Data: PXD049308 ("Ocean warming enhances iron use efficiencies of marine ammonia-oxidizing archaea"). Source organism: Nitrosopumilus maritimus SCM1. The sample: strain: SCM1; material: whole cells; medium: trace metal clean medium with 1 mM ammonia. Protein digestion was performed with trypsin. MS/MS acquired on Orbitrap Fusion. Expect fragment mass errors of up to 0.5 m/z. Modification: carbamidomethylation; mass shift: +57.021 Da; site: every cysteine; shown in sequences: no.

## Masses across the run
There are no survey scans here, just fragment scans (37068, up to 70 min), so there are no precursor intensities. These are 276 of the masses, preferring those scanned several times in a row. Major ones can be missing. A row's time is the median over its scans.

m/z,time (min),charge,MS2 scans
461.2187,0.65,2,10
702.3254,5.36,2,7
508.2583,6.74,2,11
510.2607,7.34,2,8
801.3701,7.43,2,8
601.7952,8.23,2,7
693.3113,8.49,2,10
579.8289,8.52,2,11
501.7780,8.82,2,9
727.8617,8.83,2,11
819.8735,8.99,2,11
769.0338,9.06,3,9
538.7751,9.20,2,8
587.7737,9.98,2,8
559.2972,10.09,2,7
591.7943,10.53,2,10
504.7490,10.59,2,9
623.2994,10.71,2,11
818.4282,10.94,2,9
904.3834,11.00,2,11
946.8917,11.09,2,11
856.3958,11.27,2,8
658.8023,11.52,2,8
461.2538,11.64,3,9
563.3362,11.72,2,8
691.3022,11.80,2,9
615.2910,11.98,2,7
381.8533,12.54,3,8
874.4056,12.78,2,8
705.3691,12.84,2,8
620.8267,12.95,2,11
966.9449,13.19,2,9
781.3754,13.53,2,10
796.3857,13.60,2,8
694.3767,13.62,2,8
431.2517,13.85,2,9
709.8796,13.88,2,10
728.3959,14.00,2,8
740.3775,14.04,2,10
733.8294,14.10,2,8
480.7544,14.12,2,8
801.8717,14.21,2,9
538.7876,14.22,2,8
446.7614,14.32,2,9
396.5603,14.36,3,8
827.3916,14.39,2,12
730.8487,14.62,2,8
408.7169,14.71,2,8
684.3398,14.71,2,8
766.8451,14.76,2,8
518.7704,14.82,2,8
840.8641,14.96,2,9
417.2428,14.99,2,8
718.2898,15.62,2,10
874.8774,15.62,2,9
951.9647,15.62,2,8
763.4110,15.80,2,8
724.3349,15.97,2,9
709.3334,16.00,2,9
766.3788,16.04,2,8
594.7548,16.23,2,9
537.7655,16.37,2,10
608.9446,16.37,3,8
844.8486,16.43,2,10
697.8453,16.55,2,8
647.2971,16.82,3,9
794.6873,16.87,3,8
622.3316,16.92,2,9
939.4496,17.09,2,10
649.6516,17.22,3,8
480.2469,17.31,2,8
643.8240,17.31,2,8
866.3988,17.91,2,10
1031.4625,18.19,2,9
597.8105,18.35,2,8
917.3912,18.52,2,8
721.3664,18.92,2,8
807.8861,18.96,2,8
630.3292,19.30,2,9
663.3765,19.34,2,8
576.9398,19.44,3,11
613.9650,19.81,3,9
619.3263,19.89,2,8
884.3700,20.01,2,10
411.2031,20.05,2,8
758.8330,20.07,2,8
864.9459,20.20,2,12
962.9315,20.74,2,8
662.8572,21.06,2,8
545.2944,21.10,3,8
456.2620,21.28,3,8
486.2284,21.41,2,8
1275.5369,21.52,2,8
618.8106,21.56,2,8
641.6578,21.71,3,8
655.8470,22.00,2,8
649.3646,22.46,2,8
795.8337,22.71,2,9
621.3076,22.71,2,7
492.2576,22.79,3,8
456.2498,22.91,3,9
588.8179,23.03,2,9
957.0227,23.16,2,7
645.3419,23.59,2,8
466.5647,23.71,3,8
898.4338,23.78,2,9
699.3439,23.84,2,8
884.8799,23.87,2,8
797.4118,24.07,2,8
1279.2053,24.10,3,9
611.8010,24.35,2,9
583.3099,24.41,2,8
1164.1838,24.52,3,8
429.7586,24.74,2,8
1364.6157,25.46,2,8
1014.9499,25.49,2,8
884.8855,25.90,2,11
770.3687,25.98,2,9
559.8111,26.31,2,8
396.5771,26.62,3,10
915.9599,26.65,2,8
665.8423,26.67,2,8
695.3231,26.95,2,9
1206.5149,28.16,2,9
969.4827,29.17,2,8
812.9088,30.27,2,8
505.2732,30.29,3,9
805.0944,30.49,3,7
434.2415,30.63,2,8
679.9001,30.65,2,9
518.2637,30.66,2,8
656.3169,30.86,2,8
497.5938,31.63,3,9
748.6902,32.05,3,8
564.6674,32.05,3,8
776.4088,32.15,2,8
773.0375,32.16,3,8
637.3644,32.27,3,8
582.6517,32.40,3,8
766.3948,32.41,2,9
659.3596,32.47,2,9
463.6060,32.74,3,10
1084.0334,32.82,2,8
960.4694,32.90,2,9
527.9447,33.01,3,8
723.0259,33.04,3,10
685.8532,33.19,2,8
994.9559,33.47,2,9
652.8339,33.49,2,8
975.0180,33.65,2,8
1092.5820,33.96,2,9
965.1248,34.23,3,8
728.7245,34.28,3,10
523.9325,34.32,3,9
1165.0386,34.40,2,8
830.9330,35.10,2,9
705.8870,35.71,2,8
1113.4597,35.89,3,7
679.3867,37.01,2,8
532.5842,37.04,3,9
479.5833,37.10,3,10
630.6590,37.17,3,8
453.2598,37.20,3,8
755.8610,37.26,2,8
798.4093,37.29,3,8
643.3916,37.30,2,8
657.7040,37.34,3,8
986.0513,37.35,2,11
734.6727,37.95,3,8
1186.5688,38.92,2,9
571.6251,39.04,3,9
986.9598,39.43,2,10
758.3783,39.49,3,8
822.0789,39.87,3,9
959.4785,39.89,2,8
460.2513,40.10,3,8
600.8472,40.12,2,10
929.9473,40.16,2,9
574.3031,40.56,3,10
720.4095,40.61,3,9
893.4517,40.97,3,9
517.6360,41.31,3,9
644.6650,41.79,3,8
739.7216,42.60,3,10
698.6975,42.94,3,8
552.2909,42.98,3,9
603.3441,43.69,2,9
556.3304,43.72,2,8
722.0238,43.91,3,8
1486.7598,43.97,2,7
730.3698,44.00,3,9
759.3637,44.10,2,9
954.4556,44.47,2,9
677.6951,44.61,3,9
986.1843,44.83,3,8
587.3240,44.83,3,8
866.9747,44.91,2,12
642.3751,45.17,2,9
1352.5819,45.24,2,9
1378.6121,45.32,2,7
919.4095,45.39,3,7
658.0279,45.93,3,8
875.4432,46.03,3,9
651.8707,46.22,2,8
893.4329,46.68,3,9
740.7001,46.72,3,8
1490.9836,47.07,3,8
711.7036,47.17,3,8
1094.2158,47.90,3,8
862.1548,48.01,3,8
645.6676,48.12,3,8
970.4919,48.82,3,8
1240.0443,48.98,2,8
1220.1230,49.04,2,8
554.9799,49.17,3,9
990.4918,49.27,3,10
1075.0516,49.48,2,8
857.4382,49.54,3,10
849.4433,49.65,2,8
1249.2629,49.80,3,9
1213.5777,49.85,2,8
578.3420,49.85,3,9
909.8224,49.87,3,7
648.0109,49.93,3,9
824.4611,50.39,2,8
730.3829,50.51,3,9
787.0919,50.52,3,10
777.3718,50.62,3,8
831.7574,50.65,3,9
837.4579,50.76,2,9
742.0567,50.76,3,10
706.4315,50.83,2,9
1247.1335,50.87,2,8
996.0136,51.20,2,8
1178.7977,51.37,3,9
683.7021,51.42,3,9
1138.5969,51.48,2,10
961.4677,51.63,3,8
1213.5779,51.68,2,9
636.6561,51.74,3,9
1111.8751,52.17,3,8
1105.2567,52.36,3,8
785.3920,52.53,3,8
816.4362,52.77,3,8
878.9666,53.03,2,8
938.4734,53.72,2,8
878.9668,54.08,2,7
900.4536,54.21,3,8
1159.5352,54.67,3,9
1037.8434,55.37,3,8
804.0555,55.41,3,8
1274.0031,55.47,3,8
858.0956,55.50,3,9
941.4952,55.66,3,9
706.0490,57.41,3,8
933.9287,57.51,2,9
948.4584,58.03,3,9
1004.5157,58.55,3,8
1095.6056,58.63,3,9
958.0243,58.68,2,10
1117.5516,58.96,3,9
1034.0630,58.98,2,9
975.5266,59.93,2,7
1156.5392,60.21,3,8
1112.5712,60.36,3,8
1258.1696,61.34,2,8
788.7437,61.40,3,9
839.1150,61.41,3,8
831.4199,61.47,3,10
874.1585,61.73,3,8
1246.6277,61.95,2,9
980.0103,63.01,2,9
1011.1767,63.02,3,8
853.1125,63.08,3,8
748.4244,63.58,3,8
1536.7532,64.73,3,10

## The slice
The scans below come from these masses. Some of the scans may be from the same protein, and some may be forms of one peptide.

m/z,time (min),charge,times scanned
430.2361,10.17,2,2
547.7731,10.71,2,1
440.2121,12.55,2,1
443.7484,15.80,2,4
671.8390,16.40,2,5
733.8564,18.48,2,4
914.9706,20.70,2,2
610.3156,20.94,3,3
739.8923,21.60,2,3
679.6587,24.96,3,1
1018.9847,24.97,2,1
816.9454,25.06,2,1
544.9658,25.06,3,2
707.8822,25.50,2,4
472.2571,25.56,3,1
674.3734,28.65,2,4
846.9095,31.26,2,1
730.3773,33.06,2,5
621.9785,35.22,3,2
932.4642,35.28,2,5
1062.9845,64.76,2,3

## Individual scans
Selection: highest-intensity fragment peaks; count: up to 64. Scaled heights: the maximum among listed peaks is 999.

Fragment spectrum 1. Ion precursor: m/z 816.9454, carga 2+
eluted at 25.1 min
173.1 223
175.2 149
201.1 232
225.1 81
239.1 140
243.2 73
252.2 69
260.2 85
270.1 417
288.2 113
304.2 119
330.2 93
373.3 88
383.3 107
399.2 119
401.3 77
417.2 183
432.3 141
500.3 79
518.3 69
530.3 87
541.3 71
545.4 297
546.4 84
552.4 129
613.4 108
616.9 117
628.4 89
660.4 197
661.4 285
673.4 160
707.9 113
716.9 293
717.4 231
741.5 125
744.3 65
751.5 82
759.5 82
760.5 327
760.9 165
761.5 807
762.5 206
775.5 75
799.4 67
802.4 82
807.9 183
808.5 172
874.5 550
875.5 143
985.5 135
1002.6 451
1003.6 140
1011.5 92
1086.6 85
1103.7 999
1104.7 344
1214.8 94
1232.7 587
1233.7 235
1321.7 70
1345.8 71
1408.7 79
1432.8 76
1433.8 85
Fragment ions:
175.2,y(1) +R
304.2,y(2) +E
432.3,y(3) +K
545.4,y(4) +L
660.4,y(5) +D
761.5,y(6) +T
874.5,y(7) +I
1002.6,y(8) +Q
1103.7,y(9) +T
552.4,y(9)²⁺
1232.7,y(10) +E
616.9,y(10)²⁺
1345.8,y(11) +L
673.4,y(11)²⁺
1432.8,y(12) +S
716.9,y(12)²⁺
760.5,y(13)²⁺ +S
201.1,b(2) +IS
288.2,b(3) +S
401.3,b(4) +L
530.3,b(5) +E
759.5,b(7) +TQ
744.3,y(6)-NH3
985.5,y(8)-NH3
1214.8,y(10)-H2O
751.5,y(13)-H2O²⁺
270.1,b(3)-H2O
383.3,b(4)-H2O
613.4,b(6)-H2O
741.5,b(7)-H2O
173.1,a(2)
260.2,a(3)
373.3,a(4)
807.9,parent-H2O²⁺
546.4,y(4)+i
762.5,y(6)+i
875.5,y(7)+i
1003.6,y(8)+i
1104.7,y(9)+i
1233.7,y(10)+i
1433.8,y(12)+i
Ranked matches: {"ISSLETQITDLKER": "99%"}

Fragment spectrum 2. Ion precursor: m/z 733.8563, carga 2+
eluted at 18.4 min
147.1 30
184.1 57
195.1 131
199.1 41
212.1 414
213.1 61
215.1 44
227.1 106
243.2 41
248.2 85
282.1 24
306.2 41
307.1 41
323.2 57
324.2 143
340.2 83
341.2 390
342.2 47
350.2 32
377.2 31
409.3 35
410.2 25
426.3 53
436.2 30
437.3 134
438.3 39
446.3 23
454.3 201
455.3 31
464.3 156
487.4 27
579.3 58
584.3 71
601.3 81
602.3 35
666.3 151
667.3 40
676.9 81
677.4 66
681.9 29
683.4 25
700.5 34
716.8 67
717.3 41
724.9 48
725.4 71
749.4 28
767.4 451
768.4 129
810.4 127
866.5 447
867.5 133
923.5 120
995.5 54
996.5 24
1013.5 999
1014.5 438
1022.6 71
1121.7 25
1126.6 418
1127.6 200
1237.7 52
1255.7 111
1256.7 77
Fragment ions:
147.1,y(1) +K
248.2,y(2) +T
377.2,y(3) +E
464.3,y(4) +S
579.3,y(5) +D
666.3,y(6) +S
767.4,y(7) +T
866.5,y(8) +V
1013.5,y(9) +F
1126.6,y(10) +I
1255.7,y(11) +E
676.9,y(12)²⁺ +P
212.1,b(2) +NP
341.2,b(3) +E
454.3,b(4) +I
601.3,b(5) +F
700.5,b(6) +V
446.3,y(4)-H2O
749.4,y(7)-H2O
995.5,y(9)-H2O
1237.7,y(11)-H2O
195.1,b(2)-NH3
323.2,b(3)-H2O
324.2,b(3)-NH3
436.2,b(4)-H2O
437.3,b(4)-NH3
584.3,b(5)-NH3
683.4,b(6)-NH3
184.1,a(2)
426.3,a(4)
724.9,parent-H2O²⁺
438.3,b(4)-NH3+i
455.3,b(4)+i
602.3,b(5)+i
667.3,y(6)+i
768.4,y(7)+i
867.5,y(8)+i
1014.5,y(9)+i
1127.6,y(10)+i
1256.7,y(11)+i
Ranked matches: {"NPEIFVTSDSETK": "99%"}

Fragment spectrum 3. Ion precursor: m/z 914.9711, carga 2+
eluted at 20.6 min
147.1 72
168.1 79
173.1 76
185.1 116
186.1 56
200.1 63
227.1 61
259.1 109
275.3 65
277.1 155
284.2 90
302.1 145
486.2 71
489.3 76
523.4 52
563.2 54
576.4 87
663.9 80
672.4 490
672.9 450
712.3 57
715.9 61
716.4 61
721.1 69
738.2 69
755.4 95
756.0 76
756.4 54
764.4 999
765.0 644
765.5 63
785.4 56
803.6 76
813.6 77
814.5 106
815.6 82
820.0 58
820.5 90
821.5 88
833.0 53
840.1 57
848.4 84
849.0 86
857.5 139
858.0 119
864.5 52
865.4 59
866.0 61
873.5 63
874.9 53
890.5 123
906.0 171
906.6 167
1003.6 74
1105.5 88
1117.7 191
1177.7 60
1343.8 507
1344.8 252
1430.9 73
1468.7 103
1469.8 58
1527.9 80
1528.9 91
Fragment ions:
147.1,y(1) +K
275.3,y(2) +K
489.3,y(4) +TL
576.4,y(5) +S
803.6,y(7) +NI
890.5,y(8) +S
1003.6,y(9) +L
1117.7,y(10) +N
1343.8,y(12) +PE
672.4,y(12)²⁺
1430.9,y(13) +S
715.9,y(13)²⁺
1527.9,y(14) +P
764.4,y(14)²⁺
857.5,y(16)²⁺ +GE
173.1,b(2) +DG
302.1,b(3) +E
486.2,b(5) +PS
712.3,b(7) +PE
785.4,y(7)-H2O
873.5,y(8)-NH3
755.4,y(14)-H2O²⁺
820.0,y(15)-H2O²⁺
848.4,y(16)-H2O²⁺
284.2,b(3)-H2O
906.0,parent-H2O²⁺
1344.8,y(12)+i
1528.9,y(14)+i
Ranked matches: {"DGEPSPENLSNISTLKK": "99%"}

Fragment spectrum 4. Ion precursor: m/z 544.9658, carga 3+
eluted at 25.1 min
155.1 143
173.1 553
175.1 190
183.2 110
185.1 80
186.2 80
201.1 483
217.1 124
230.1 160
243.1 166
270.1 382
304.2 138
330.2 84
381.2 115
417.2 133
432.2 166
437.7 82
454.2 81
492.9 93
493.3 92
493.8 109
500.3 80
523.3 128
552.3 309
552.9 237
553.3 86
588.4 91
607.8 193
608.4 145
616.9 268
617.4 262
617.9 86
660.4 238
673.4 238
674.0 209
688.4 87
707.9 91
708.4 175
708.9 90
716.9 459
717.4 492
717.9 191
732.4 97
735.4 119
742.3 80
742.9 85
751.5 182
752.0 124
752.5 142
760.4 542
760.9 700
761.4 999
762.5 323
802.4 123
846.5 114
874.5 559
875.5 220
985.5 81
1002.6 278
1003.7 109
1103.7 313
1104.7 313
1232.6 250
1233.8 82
Same neutral mass as scan 1, in a different charge state and at about the same time. Recurring here: that scan's y(8), y(9), y(9)²⁺, y(10), y(10)²⁺, y(11)²⁺, y(12)²⁺ and y(13)²⁺.
Fragment ions:
175.1,y(1) +R
304.2,y(2) +E
432.2,y(3) +K
660.4,y(5) +DL
761.4,y(6) +T
874.5,y(7) +I
437.7,y(7)²⁺
1002.6,y(8) +Q
1103.7,y(9) +T
552.3,y(9)²⁺
1232.6,y(10) +E
616.9,y(10)²⁺
673.4,y(11)²⁺ +L
716.9,y(12)²⁺ +S
760.4,y(13)²⁺ +S
201.1,b(2) +IS
985.5,y(8)-NH3
707.9,y(12)-H2O²⁺
751.5,y(13)-H2O²⁺
183.2,b(2)-H2O
270.1,b(3)-H2O
173.1,a(2)
762.5,y(6)+i
875.5,y(7)+i
1003.7,y(8)+i
1233.8,y(10)+i
Ranked matches: {"ISSLETQITDLKER": "99%"}

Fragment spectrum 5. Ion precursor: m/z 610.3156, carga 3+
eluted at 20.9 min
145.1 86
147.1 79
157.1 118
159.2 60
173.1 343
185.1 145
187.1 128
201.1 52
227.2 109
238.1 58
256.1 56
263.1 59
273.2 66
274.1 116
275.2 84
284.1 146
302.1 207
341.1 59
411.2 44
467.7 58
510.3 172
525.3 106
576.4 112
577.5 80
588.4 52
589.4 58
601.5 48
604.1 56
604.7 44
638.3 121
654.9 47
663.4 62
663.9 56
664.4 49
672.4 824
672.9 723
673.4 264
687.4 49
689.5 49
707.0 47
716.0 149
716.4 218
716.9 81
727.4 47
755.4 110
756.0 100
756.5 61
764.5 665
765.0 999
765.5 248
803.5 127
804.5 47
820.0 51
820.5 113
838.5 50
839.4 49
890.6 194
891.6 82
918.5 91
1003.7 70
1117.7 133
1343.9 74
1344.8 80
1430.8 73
Same neutral mass as scan 3, at another charge and at about the same time. Shared peaks include scan 3's y(8), y(9), y(10), y(12), y(12)²⁺, y(13), y(13)²⁺ and y(14)²⁺.
Fragment ions:
147.1,y(1) +K
275.2,y(2) +K
576.4,y(5) +STL
689.5,y(6) +I
803.5,y(7) +N
890.6,y(8) +S
1003.7,y(9) +L
1117.7,y(10) +N
1343.9,y(12) +PE
672.4,y(12)²⁺
1430.8,y(13) +S
716.4,y(13)²⁺
764.5,y(14)²⁺ +P
510.3,y(14)³⁺
173.1,b(2) +DG
302.1,b(3) +E
663.4,y(12)-H2O²⁺
707.0,y(13)-H2O²⁺
755.4,y(14)-H2O²⁺
820.0,y(15)-H2O²⁺
284.1,b(3)-H2O
145.1,a(2)
274.1,a(3)
804.5,y(7)+i
891.6,y(8)+i
Ranked matches: {"DGEPSPENLSNISTLKK": "99%"}

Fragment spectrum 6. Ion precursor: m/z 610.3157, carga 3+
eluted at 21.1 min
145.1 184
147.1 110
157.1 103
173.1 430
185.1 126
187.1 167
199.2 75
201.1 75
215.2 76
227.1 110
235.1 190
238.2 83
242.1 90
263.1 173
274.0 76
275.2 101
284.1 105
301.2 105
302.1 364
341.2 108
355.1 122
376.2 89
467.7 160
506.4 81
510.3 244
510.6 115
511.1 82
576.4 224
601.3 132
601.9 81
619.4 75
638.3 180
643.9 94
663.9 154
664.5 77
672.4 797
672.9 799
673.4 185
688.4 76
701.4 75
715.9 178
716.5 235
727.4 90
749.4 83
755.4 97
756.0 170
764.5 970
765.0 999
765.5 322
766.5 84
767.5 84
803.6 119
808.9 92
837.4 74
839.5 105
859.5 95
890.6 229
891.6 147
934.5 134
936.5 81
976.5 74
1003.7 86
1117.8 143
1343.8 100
Same precursor as scan 5 and at about the same time. Shared peaks include that scan's y(8), y(9), y(10), y(12), y(12)²⁺, y(13)²⁺, y(14)²⁺ and y(14)³⁺.
Fragment ions:
147.1,y(1) +K
275.2,y(2) +K
576.4,y(5) +STL
803.6,y(7) +NI
890.6,y(8) +S
1003.7,y(9) +L
1117.8,y(10) +N
1343.8,y(12) +PE
672.4,y(12)²⁺
715.9,y(13)²⁺ +S
764.5,y(14)²⁺ +P
510.3,y(14)³⁺
173.1,b(2) +DG
302.1,b(3) +E
755.4,y(14)-H2O²⁺
284.1,b(3)-H2O
145.1,a(2)
274.0,a(3)
891.6,y(8)+i
Ranked matches: {"DGEPSPENLSNISTLKK": "99%"}

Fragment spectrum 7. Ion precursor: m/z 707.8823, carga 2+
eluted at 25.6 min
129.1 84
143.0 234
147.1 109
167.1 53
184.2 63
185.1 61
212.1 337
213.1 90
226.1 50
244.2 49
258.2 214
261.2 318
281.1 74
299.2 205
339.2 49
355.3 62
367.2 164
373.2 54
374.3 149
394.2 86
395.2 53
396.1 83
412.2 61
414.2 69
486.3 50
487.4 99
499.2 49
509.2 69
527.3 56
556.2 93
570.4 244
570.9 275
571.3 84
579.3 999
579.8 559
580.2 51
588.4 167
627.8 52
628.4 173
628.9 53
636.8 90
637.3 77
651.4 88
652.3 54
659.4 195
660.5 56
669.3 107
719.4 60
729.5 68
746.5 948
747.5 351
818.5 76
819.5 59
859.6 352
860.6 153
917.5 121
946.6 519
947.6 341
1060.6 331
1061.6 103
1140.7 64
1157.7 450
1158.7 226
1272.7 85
Fragment ions:
147.1,y(1) +K
261.2,y(2) +N
374.3,y(3) +L
487.4,y(4) +L
588.4,y(5) +T
659.4,y(6) +A
746.5,y(7) +S
859.6,y(8) +I
946.6,y(9) +S
1060.6,y(10) +N
1157.7,y(11) +P
579.3,y(11)²⁺
1272.7,y(12) +D
636.8,y(12)²⁺
143.0,b(2) +AA
258.2,b(3) +D
355.3,b(4) +P
556.2,b(6) +NS
669.3,b(7) +I
129.1,y(1)-H2O
244.2,y(2)-NH3
729.5,y(7)-NH3
1140.7,y(11)-NH3
627.8,y(12)-H2O²⁺
651.4,b(7)-H2O
570.4,y(5)-H2O or y(11)-H2O²⁺
660.5,y(6)+i
747.5,y(7)+i
860.6,y(8)+i
947.6,y(9)+i
1061.6,y(10)+i
1158.7,y(11)+i
Ranked matches: {"AADPNSISATLLNK": "99%"}

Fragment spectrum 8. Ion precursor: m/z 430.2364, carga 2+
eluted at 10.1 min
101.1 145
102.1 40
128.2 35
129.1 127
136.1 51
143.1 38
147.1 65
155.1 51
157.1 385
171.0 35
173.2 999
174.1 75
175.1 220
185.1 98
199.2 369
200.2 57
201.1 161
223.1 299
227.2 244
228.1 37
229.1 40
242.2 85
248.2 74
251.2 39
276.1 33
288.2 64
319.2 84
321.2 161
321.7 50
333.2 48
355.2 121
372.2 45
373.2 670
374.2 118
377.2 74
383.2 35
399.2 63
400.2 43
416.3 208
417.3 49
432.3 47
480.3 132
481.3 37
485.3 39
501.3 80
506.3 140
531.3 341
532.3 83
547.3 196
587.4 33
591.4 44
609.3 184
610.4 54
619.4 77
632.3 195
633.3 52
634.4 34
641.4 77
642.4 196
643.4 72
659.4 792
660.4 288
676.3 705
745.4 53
Fragment ions:
175.1,y(1) +R
288.2,y(2) +L
416.3,y(3) +Q
531.3,y(4) +D
659.4,y(5) +Q
201.1,b(2) +SL
157.1,y(1)-H2O
399.2,y(3)-NH3
641.4,y(5)-H2O
642.4,y(5)-NH3
321.2,y(5)-H2O²⁺
173.2,a(2)
417.3,y(3)+i
532.3,y(4)+i
643.4,y(5)-NH3+i
660.4,y(5)+i
Ranked matches: {"SLQDQLR": "99%"}

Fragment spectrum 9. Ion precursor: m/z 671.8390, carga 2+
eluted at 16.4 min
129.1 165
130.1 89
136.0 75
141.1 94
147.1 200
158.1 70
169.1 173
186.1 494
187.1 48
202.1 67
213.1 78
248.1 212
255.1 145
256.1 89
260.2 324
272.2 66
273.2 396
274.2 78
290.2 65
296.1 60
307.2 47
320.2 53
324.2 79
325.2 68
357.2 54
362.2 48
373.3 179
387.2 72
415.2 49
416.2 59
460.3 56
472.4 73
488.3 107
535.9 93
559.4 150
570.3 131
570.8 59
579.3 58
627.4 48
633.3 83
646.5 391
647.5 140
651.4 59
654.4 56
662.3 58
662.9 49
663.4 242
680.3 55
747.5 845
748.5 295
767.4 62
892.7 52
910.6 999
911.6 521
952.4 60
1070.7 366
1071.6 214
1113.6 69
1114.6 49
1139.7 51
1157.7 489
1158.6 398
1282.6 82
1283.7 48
Fragment ions:
147.1,y(1) +K
260.2,y(2) +I
373.3,y(3) +I
472.4,y(4) +V
559.4,y(5) +S
646.5,y(6) +S
747.5,y(7) +T
910.6,y(8) +Y
1070.7,y(9) +C
535.9,y(9)²⁺
1157.7,y(10) +S
186.1,b(2) +AN
273.2,b(3) +S
129.1,y(1)-H2O
1139.7,y(10)-H2O
570.3,y(10)-H2O²⁺
627.4,y(11)-H2O²⁺
169.1,b(2)-NH3
255.1,b(3)-H2O
415.2,b(4)-H2O
416.2,b(4)-NH3
680.3,b(6)-NH3
767.4,b(7)-NH3
952.4,b(9)-H2O
158.1,a(2)
662.9,parent-H2O²⁺
136.0,imm. Y
647.5,y(6)+i
748.5,y(7)+i
911.6,y(8)+i
1071.6,y(9)+i
1158.6,y(10)+i
Ranked matches: {"ANSCYTSSVIIK": "99%"}

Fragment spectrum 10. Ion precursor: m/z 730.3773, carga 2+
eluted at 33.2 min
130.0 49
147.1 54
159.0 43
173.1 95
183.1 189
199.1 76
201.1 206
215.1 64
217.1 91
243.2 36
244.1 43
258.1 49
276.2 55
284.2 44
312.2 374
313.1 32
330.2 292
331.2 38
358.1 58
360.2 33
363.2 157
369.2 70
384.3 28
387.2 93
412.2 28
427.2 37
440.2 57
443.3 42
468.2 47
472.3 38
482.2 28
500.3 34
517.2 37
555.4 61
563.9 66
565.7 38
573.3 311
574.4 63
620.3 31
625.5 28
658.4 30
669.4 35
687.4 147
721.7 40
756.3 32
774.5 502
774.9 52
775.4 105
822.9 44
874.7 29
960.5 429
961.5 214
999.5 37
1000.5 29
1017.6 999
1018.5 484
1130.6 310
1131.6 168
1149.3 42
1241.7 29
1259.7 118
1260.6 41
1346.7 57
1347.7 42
Fragment ions:
147.1,y(1) +K
276.2,y(2) +E
363.2,y(3) +S
573.3,y(5) +PL
687.4,y(6) +N
774.5,y(7) +S
960.5,y(8) +W
1017.6,y(9) +G
1130.6,y(10) +L
1259.7,y(11) +E
1346.7,y(12) +S
201.1,b(2) +LS
330.2,b(3) +E
443.3,b(4) +L
500.3,b(5) +G
258.1,y(2)-H2O
555.4,y(5)-H2O
999.5,y(9)-H2O
1241.7,y(11)-H2O
183.1,b(2)-H2O
312.2,b(3)-H2O
173.1,a(2)
472.3,a(5)
658.4,a(6)
159.0,imm. W
574.4,y(5)+i
961.5,y(8)+i
1018.5,y(9)+i
1131.6,y(10)+i
1260.6,y(11)+i
1347.7,y(12)+i
Ranked matches: {"LSELGWSNPLSEK": "99%"}

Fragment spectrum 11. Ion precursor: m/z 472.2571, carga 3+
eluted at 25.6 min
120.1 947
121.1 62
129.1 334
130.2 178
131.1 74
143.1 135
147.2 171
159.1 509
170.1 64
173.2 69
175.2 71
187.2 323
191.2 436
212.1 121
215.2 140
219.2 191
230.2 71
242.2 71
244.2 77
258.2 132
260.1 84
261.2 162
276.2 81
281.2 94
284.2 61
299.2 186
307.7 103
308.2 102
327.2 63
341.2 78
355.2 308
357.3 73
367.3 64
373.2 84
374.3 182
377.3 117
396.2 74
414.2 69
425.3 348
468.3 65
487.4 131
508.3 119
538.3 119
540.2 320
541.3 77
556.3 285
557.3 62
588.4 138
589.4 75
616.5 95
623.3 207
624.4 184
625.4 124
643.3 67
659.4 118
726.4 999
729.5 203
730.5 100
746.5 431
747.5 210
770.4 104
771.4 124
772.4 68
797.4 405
The same neutral mass as scan 7, at another charge and at about the same time. Shared peaks include that scan's b(6), y(1), y(2), y(3), y(4), y(5), y(6) and y(7).
Fragment ions:
147.2,y(1) +K
261.2,y(2) +N
374.3,y(3) +L
487.4,y(4) +L
588.4,y(5) +T
659.4,y(6) +A
746.5,y(7) +S
143.1,b(2) +AA
258.2,b(3) +D
355.2,b(4) +P
556.3,b(6) +NS
414.2,b(9)²⁺ +ISA
129.1,y(1)-H2O
357.3,y(3)-NH3
729.5,y(7)-NH3
538.3,b(6)-H2O
230.2,a(3)
327.2,a(4)
557.3,b(6)+i
730.5,y(7)-NH3+i
747.5,y(7)+i
Ranked matches: {"AADPNSISATLLNK": "99%"}

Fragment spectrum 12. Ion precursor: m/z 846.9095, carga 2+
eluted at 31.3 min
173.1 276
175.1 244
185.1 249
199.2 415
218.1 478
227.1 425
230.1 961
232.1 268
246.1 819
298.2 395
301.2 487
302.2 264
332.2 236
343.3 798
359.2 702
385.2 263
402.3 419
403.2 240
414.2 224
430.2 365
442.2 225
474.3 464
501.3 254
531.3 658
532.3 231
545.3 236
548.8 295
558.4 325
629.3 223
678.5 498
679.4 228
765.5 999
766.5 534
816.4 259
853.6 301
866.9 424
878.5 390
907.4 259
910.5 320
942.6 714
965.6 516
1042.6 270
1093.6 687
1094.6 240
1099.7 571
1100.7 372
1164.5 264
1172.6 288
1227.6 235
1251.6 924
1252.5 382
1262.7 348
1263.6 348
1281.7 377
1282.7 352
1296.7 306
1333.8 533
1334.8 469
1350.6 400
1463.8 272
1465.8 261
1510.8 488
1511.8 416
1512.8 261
Fragment ions:
907.4,y(8)
1093.6,y(9) +W
1164.5,y(10) +A
1251.6,y(11) +S
1350.6,y(12) +V
1463.8,y(13) +L
230.1,b(2) +TQ
343.3,b(3) +L
442.2,b(4) +V
501.3,a(5)
1094.6,y(9)+i
1252.5,y(11)+i
Ranked matches: {"TQLVSAWDSLNDSEK": "90%"}

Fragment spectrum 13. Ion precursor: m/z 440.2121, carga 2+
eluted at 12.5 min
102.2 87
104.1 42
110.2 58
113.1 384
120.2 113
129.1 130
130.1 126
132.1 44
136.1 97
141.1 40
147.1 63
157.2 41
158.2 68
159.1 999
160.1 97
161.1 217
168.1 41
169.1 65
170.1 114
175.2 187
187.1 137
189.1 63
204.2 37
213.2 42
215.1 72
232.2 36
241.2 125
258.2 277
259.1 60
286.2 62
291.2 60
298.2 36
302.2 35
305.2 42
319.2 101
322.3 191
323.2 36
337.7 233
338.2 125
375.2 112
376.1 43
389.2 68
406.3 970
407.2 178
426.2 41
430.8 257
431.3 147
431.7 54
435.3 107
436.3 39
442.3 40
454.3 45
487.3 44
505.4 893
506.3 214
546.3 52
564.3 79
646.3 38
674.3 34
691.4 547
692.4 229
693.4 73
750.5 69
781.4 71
Fragment ions:
175.2,y(1) +R
232.2,y(2) +G
319.2,y(3) +S
406.3,y(4) +S
505.4,y(5) +V
691.4,y(6) +W
189.1,b(2) +GM
375.2,b(3) +W
157.2,y(1)-H2O
158.2,y(1)-NH3
215.1,y(2)-NH3
302.2,y(3)-NH3
389.2,y(4)-NH3
487.3,y(5)-H2O
161.1,a(2)
431.3,parent-H2O²⁺
104.1,imm. M
159.1,imm. W
407.2,y(4)+i
506.3,y(5)+i
692.4,y(6)+i
Ranked matches: {"GMWVSSGR": "99%"}

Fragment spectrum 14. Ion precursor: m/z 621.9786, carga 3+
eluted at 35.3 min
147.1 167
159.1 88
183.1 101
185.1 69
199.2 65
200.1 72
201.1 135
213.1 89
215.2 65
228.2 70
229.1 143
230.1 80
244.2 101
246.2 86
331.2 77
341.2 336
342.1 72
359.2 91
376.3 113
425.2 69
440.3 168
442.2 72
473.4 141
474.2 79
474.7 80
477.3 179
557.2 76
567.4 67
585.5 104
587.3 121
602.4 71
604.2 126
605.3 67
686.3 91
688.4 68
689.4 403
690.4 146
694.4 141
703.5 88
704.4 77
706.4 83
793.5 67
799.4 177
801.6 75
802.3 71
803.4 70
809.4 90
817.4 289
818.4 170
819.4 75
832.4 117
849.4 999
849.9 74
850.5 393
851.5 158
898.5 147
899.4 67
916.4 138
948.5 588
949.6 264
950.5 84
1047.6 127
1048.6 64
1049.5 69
Fragment ions:
147.1,y(1) +K
246.2,y(2) +V
473.4,y(4) +NL
602.4,y(5) +E
849.4,y(7) +CS
425.2,y(7)²⁺
948.5,y(8) +V
474.7,y(8)²⁺
1047.6,y(9) +V
694.4,y(12)²⁺ +PDQ
229.1,b(2) +LD
376.3,b(3) +F
477.3,b(4) +T
817.4,b(7) +PDQ
916.4,b(8) +V
228.2,y(2)-H2O
341.2,y(3)-H2O
832.4,y(7)-NH3
799.4,b(7)-H2O
898.5,b(8)-H2O
201.1,a(2)
359.2,y(3) or b(3)-NH3
689.4,y(6) or b(6)
949.6,y(8)+i
1048.6,y(9)+i
Ranked matches: {"LDFTPDQVVCSENLVK": "99%"}

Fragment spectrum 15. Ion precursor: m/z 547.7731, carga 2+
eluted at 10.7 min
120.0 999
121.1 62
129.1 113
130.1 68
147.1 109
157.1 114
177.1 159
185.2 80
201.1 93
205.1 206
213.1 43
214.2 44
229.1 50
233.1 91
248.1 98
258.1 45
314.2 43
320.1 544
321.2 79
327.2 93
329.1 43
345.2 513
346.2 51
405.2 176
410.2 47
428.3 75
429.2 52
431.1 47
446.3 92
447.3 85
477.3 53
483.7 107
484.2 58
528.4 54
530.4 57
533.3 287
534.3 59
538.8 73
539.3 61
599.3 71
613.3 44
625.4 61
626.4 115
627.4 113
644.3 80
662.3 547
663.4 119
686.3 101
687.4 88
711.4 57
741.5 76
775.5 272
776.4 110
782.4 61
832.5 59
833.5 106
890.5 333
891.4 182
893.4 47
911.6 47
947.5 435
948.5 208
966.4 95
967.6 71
Fragment ions:
147.1,y(1) +K
248.1,y(2) +T
345.2,y(3) +P
446.3,y(4) +T
533.3,y(5) +S
662.3,y(6) +E
775.5,y(7) +I
890.5,y(8) +D
947.5,y(9) +G
205.1,b(2) +FG
320.1,b(3) +D
129.1,y(1)-H2O
327.2,y(3)-H2O
428.3,y(4)-H2O
644.3,y(6)-H2O
177.1,a(2)
405.2,a(4)
538.8,parent-H2O²⁺
663.4,y(6)+i
776.4,y(7)+i
891.4,y(8)+i
Ranked matches: {"FGDIESTPTK": "99%"}

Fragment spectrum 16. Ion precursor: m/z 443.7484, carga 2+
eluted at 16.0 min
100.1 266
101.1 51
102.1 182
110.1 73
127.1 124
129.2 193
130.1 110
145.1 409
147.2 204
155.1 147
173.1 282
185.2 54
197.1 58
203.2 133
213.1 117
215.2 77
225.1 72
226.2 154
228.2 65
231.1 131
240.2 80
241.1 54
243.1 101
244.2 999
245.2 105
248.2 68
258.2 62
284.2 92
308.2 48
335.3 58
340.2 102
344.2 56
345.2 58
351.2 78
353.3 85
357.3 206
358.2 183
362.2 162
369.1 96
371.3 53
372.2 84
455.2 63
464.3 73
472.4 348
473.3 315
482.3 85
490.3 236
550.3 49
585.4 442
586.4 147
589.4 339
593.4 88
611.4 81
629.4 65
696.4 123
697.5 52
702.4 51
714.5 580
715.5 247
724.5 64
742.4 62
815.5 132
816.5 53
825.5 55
Fragment ions:
147.2,y(1) +K
244.2,y(2) +P
357.3,y(3) +L
472.4,y(4) +D
585.4,y(5) +L
714.5,y(6) +E
815.5,y(7) +T
173.1,b(2) +AT
129.2,y(1)-H2O
226.2,y(2)-H2O
455.2,y(4)-NH3
696.4,y(6)-H2O
155.1,b(2)-H2O
284.2,b(3)-H2O
145.1,a(2)
586.4,y(5)+i
715.5,y(6)+i
816.5,y(7)+i
Ranked matches: {"ATELDLPK": "99%"}

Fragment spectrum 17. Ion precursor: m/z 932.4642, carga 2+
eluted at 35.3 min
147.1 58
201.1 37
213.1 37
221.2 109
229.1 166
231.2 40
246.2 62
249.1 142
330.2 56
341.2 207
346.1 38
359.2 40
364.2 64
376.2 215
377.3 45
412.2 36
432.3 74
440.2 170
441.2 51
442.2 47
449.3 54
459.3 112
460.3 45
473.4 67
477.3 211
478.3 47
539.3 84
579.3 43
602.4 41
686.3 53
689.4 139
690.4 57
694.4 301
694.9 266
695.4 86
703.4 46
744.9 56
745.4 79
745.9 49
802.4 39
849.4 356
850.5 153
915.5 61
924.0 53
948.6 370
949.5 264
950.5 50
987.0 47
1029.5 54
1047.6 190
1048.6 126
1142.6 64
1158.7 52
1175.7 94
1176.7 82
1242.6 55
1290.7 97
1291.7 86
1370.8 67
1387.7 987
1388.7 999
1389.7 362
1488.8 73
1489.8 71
Same neutral mass as scan 14, in a different charge state and at about the same time. Shared peaks include scan 14's y(1), y(2), y(4), y(5), y(7), y(8), y(9) and y(12)²⁺.
Fragment ions:
147.1,y(1) +K
246.2,y(2) +V
473.4,y(4) +NL
602.4,y(5) +E
849.4,y(7) +CS
948.6,y(8) +V
1047.6,y(9) +V
1175.7,y(10) +Q
1290.7,y(11) +D
1387.7,y(12) +P
694.4,y(12)²⁺
1488.8,y(13) +T
744.9,y(13)²⁺
229.1,b(2) +LD
376.2,b(3) +F
477.3,b(4) +T
1370.8,y(12)-NH3
459.3,b(4)-H2O
201.1,a(2)
449.3,a(4)
689.4,y(6) or b(6)
377.3,b(3)+i
478.3,b(4)+i
850.5,y(7)+i
949.5,y(8)+i
1048.6,y(9)+i
1176.7,y(10)+i
1291.7,y(11)+i
1388.7,y(12)+i
1489.8,y(13)+i
Ranked matches: {"LDFTPDQVVCSENLVK": "99%"}

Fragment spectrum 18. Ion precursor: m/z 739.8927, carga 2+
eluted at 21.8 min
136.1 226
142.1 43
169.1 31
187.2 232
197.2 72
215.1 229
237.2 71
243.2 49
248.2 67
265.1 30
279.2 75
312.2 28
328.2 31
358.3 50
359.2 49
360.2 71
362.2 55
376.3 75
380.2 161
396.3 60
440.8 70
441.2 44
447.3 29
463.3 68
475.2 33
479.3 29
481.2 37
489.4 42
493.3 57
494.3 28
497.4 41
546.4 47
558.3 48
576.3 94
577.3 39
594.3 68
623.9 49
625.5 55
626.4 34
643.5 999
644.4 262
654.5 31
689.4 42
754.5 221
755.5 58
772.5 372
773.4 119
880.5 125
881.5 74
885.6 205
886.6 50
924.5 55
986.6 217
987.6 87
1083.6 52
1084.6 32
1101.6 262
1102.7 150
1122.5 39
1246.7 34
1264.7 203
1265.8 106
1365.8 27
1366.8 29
Fragment ions:
248.2,y(2) +TK
376.3,y(3) +Q
489.4,y(4) +I
546.4,y(5) +G
643.5,y(6) +P
772.5,y(7) +E
885.6,y(8) +I
986.6,y(9) +T
1101.6,y(10) +D
1264.7,y(11) +Y
1365.8,y(12) +T
215.1,b(2) +LT
493.3,b(4) +YD
594.3,b(5) +T
358.3,y(3)-H2O
625.5,y(6)-H2O
754.5,y(7)-H2O
1083.6,y(10)-H2O
1246.7,y(11)-H2O
197.2,b(2)-H2O
360.2,b(3)-H2O
475.2,b(4)-H2O
576.3,b(5)-H2O
689.4,b(6)-H2O
187.2,a(2)
136.1,imm. Y
644.4,y(6)+i
773.4,y(7)+i
886.6,y(8)+i
987.6,y(9)+i
1102.7,y(10)+i
1265.8,y(11)+i
Ranked matches: {"LTYDTIEPGIQTK": "99%"}

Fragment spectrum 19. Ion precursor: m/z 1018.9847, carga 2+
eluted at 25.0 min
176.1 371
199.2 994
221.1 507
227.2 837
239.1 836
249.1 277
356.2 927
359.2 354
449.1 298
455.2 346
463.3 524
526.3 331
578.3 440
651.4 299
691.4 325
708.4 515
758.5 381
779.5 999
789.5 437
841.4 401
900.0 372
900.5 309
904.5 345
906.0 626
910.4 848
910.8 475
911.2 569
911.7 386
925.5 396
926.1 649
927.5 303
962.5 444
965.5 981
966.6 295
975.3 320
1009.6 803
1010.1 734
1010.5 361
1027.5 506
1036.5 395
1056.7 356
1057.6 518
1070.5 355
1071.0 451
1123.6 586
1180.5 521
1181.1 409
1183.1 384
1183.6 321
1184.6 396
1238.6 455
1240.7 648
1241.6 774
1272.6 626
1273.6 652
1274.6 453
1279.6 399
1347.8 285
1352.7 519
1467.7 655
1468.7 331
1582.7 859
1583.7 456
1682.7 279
Fragment ions:
651.4,y(5)
708.4,y(6) +G
779.5,y(7) +A
965.5,y(8) +W
1036.5,y(9) +A
1123.6,y(10) +S
1238.6,y(11) +D
1352.7,y(12) +N
1467.7,y(13) +D
1582.7,y(14) +D
841.4,y(15)²⁺ +V
906.0,y(16)²⁺ +E
962.5,y(17)²⁺ +I
227.2,b(2) +II
356.2,b(3) +E
455.2,b(4) +V
199.2,a(2)
1010.1,parent-H2O²⁺
966.6,y(8)+i
1468.7,y(13)+i
1583.7,y(14)+i
Ranked matches: {"IIEVDDNDSAWAGNDFKK": "99%"}

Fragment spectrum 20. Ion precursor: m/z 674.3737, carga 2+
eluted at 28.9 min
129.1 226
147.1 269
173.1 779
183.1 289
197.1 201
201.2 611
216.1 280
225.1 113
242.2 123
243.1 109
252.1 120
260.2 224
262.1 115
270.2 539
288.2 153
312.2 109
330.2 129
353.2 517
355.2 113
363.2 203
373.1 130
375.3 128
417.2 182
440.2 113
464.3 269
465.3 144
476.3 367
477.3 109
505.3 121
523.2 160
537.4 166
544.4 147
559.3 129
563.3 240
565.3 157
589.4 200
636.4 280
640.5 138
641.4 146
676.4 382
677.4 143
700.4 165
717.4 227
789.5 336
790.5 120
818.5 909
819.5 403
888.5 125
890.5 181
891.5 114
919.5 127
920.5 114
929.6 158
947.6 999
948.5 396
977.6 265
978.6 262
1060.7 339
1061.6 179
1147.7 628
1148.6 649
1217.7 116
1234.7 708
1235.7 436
Against scan 4, the neutral mass is about 285.14 Da lighter. Shared peaks include scan 4's b(2). Shifted by that mass: that scan's y(3) to 147.1 (y(1) here), y(5) to 375.3 (y(3) here), y(6) to 476.3 (y(4) here), y(7) to 589.4 (y(5) here), y(8) to 717.4 (y(6) here).
Fragment ions:
147.1,y(1) +K
375.3,y(3) +DL
476.3,y(4) +T
589.4,y(5) +I
717.4,y(6) +Q
818.5,y(7) +T
947.6,y(8) +E
1060.7,y(9) +L
1147.7,y(10) +S
1234.7,y(11) +S
201.2,b(2) +IS
288.2,b(3) +S
129.1,y(1)-H2O
242.2,y(2)-H2O
700.4,y(6)-NH3
929.6,y(8)-H2O
1217.7,y(11)-NH3
183.1,b(2)-H2O
270.2,b(3)-H2O
173.1,a(2)
260.2,y(2) or a(3)
477.3,y(4)+i
819.5,y(7)+i
948.5,y(8)+i
1061.6,y(9)+i
1235.7,y(11)+i
Ranked matches: {"ISSLETQITDLK": "99%"}

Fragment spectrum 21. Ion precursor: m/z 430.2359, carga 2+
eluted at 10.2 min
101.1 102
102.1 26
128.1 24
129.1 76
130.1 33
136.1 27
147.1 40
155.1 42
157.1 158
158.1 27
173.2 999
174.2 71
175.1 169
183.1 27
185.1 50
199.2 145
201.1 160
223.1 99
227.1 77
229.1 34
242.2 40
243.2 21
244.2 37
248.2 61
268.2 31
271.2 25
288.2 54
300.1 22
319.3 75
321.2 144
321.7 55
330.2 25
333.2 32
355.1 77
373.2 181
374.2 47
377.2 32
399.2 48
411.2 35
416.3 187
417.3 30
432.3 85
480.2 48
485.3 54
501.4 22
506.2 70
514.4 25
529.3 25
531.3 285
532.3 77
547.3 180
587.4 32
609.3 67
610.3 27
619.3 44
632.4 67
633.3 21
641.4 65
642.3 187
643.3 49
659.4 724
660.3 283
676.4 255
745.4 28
Same precursor as scan 8 and at about the same time. The peaks in common include that scan's b(2), y(1), y(2), y(3), y(4) and y(5).
Fragment ions:
175.1,y(1) +R
288.2,y(2) +L
416.3,y(3) +Q
531.3,y(4) +D
659.4,y(5) +Q
201.1,b(2) +SL
157.1,y(1)-H2O
271.2,y(2)-NH3
399.2,y(3)-NH3
641.4,y(5)-H2O
642.3,y(5)-NH3
321.2,y(5)-H2O²⁺
183.1,b(2)-H2O
173.2,a(2)
417.3,y(3)+i
532.3,y(4)+i
643.3,y(5)-NH3+i
660.3,y(5)+i
Ranked matches: {"SLQDQLR": "99%"}

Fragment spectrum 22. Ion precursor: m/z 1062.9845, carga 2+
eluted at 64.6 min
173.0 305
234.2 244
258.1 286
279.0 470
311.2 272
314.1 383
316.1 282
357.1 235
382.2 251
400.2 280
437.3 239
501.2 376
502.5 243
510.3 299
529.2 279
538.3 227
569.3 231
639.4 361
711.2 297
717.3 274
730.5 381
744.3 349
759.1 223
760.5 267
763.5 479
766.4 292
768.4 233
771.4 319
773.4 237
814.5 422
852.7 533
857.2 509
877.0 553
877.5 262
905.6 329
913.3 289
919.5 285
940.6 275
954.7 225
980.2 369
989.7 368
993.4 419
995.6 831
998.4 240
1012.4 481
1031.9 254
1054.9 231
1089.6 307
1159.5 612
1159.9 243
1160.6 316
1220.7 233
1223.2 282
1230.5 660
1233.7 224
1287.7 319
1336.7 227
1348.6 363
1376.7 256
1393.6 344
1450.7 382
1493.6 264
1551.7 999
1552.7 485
Fragment ions:
234.2,y(2) +SK
766.4,y(7)
913.3,y(8) +F
1012.4,y(9) +V
1159.5,y(10) +F
1230.5,y(11) +A
1393.6,y(12) +Y
1450.7,y(13) +G
1551.7,y(14) +T
940.6,y(18)²⁺
1376.7,y(12)-NH3
400.2,b(5)-H2O
877.5,b(10)-H2O
1054.9,parent-NH3²⁺
1552.7,y(14)+i
Ranked matches: {"GSTATGVTGYAFVFDACADSK": "99%"}

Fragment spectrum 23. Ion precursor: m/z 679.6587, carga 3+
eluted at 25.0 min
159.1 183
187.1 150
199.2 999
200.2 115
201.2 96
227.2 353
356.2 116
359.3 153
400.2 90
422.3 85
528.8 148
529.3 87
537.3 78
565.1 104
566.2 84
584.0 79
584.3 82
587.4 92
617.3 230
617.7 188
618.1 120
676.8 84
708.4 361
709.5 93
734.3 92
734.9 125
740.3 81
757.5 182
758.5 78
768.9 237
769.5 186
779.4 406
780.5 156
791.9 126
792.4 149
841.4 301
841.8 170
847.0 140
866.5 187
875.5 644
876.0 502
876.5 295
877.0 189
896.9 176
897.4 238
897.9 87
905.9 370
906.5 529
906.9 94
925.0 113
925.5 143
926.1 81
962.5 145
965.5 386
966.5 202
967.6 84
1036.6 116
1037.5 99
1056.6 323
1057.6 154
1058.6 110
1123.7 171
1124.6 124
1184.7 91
Same neutral mass as scan 19, at another charge and at about the same time. Recurring here: that scan's y(6), y(7), y(8), y(9), y(10), y(15)²⁺, y(16)²⁺ and y(17)²⁺.
Fragment ions:
422.3,y(3) +FKK
537.3,y(4) +D
708.4,y(6) +GN
779.4,y(7) +A
965.5,y(8) +W
1036.6,y(9) +A
1123.7,y(10) +S
676.8,y(12)²⁺ +ND
734.3,y(13)²⁺ +D
791.9,y(14)²⁺ +D
841.4,y(15)²⁺ +V
905.9,y(16)²⁺ +E
962.5,y(17)²⁺ +I
227.2,b(2) +II
356.2,b(3) +E
896.9,y(16)-H2O²⁺
199.2,a(2)
159.1,imm. W
709.5,y(6)+i
780.5,y(7)+i
966.5,y(8)+i
1124.6,y(10)+i
Ranked matches: {"IIEVDDNDSAWAGNDFKK": "99%"}

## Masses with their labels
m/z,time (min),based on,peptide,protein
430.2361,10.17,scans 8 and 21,SLQDQLR,Uncharacterized protein (A9A3G3)
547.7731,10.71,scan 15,FGDIESTPTK,Uncharacterized protein (A9A1X0)
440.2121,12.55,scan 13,GMWVSSGR,Uncharacterized protein (A9A1X0)
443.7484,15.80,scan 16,ATELDLPK,Uncharacterized protein (A9A3G3)
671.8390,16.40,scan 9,ANSCYTSSVIIK,Uncharacterized protein (A9A3G3)
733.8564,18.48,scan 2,NPEIFVTSDSETK,Uncharacterized protein (A9A3G3)
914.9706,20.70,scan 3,DGEPSPENLSNISTLKK,Uncharacterized protein (A9A3G3)
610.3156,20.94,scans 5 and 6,DGEPSPENLSNISTLKK,Uncharacterized protein (A9A3G3)
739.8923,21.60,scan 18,LTYDTIEPGIQTK,Copper-binding protein (A9A1N0)
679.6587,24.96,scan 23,IIEVDDNDSAWAGNDFKK,Uncharacterized protein (A9A1X0)
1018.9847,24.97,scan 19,IIEVDDNDSAWAGNDFKK,Uncharacterized protein (A9A1X0)
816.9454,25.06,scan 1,ISSLETQITDLKER,Uncharacterized protein (A9A3G3)
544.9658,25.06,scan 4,ISSLETQITDLKER,Uncharacterized protein (A9A3G3)
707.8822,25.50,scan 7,AADPNSISATLLNK,Uncharacterized protein (A9A3G3)
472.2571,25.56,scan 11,AADPNSISATLLNK,Uncharacterized protein (A9A3G3)
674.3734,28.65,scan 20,ISSLETQITDLK,Uncharacterized protein (A9A3G3)
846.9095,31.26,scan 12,TQLVSAWDSLNDSEK,Uncharacterized protein (A9A290)
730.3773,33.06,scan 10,LSELGWSNPLSEK,Uncharacterized protein (A9A3G3)
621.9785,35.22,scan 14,LDFTPDQVVCSENLVK,Uncharacterized protein (A9A3G3)
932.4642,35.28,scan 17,LDFTPDQVVCSENLVK,Uncharacterized protein (A9A3G3)
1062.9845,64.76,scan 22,GSTATGVTGYAFVFDACADSK,Uncharacterized protein (A9A3G3)

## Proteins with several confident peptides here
- Scans 1, 2, 3, 4, 5, 6, 7, 8, 9, 10, 11, 14, 16, 17, 20, 21 and 22: 11 peptides of Uncharacterized protein (Nmar_0999, A9A3G3). These scans cover residues 5-20, 40-52, 86-106, 110-122, 132-157, 164-177, 188-204, 208-214 and 228-235 of its 403 residues.
- Scans 13, 15, 19 and 23: 3 peptides of Uncharacterized protein (Nmar_0195, A9A1X0). These scans cover residues 24-41, 66-75 and 79-86 of its 93 residues.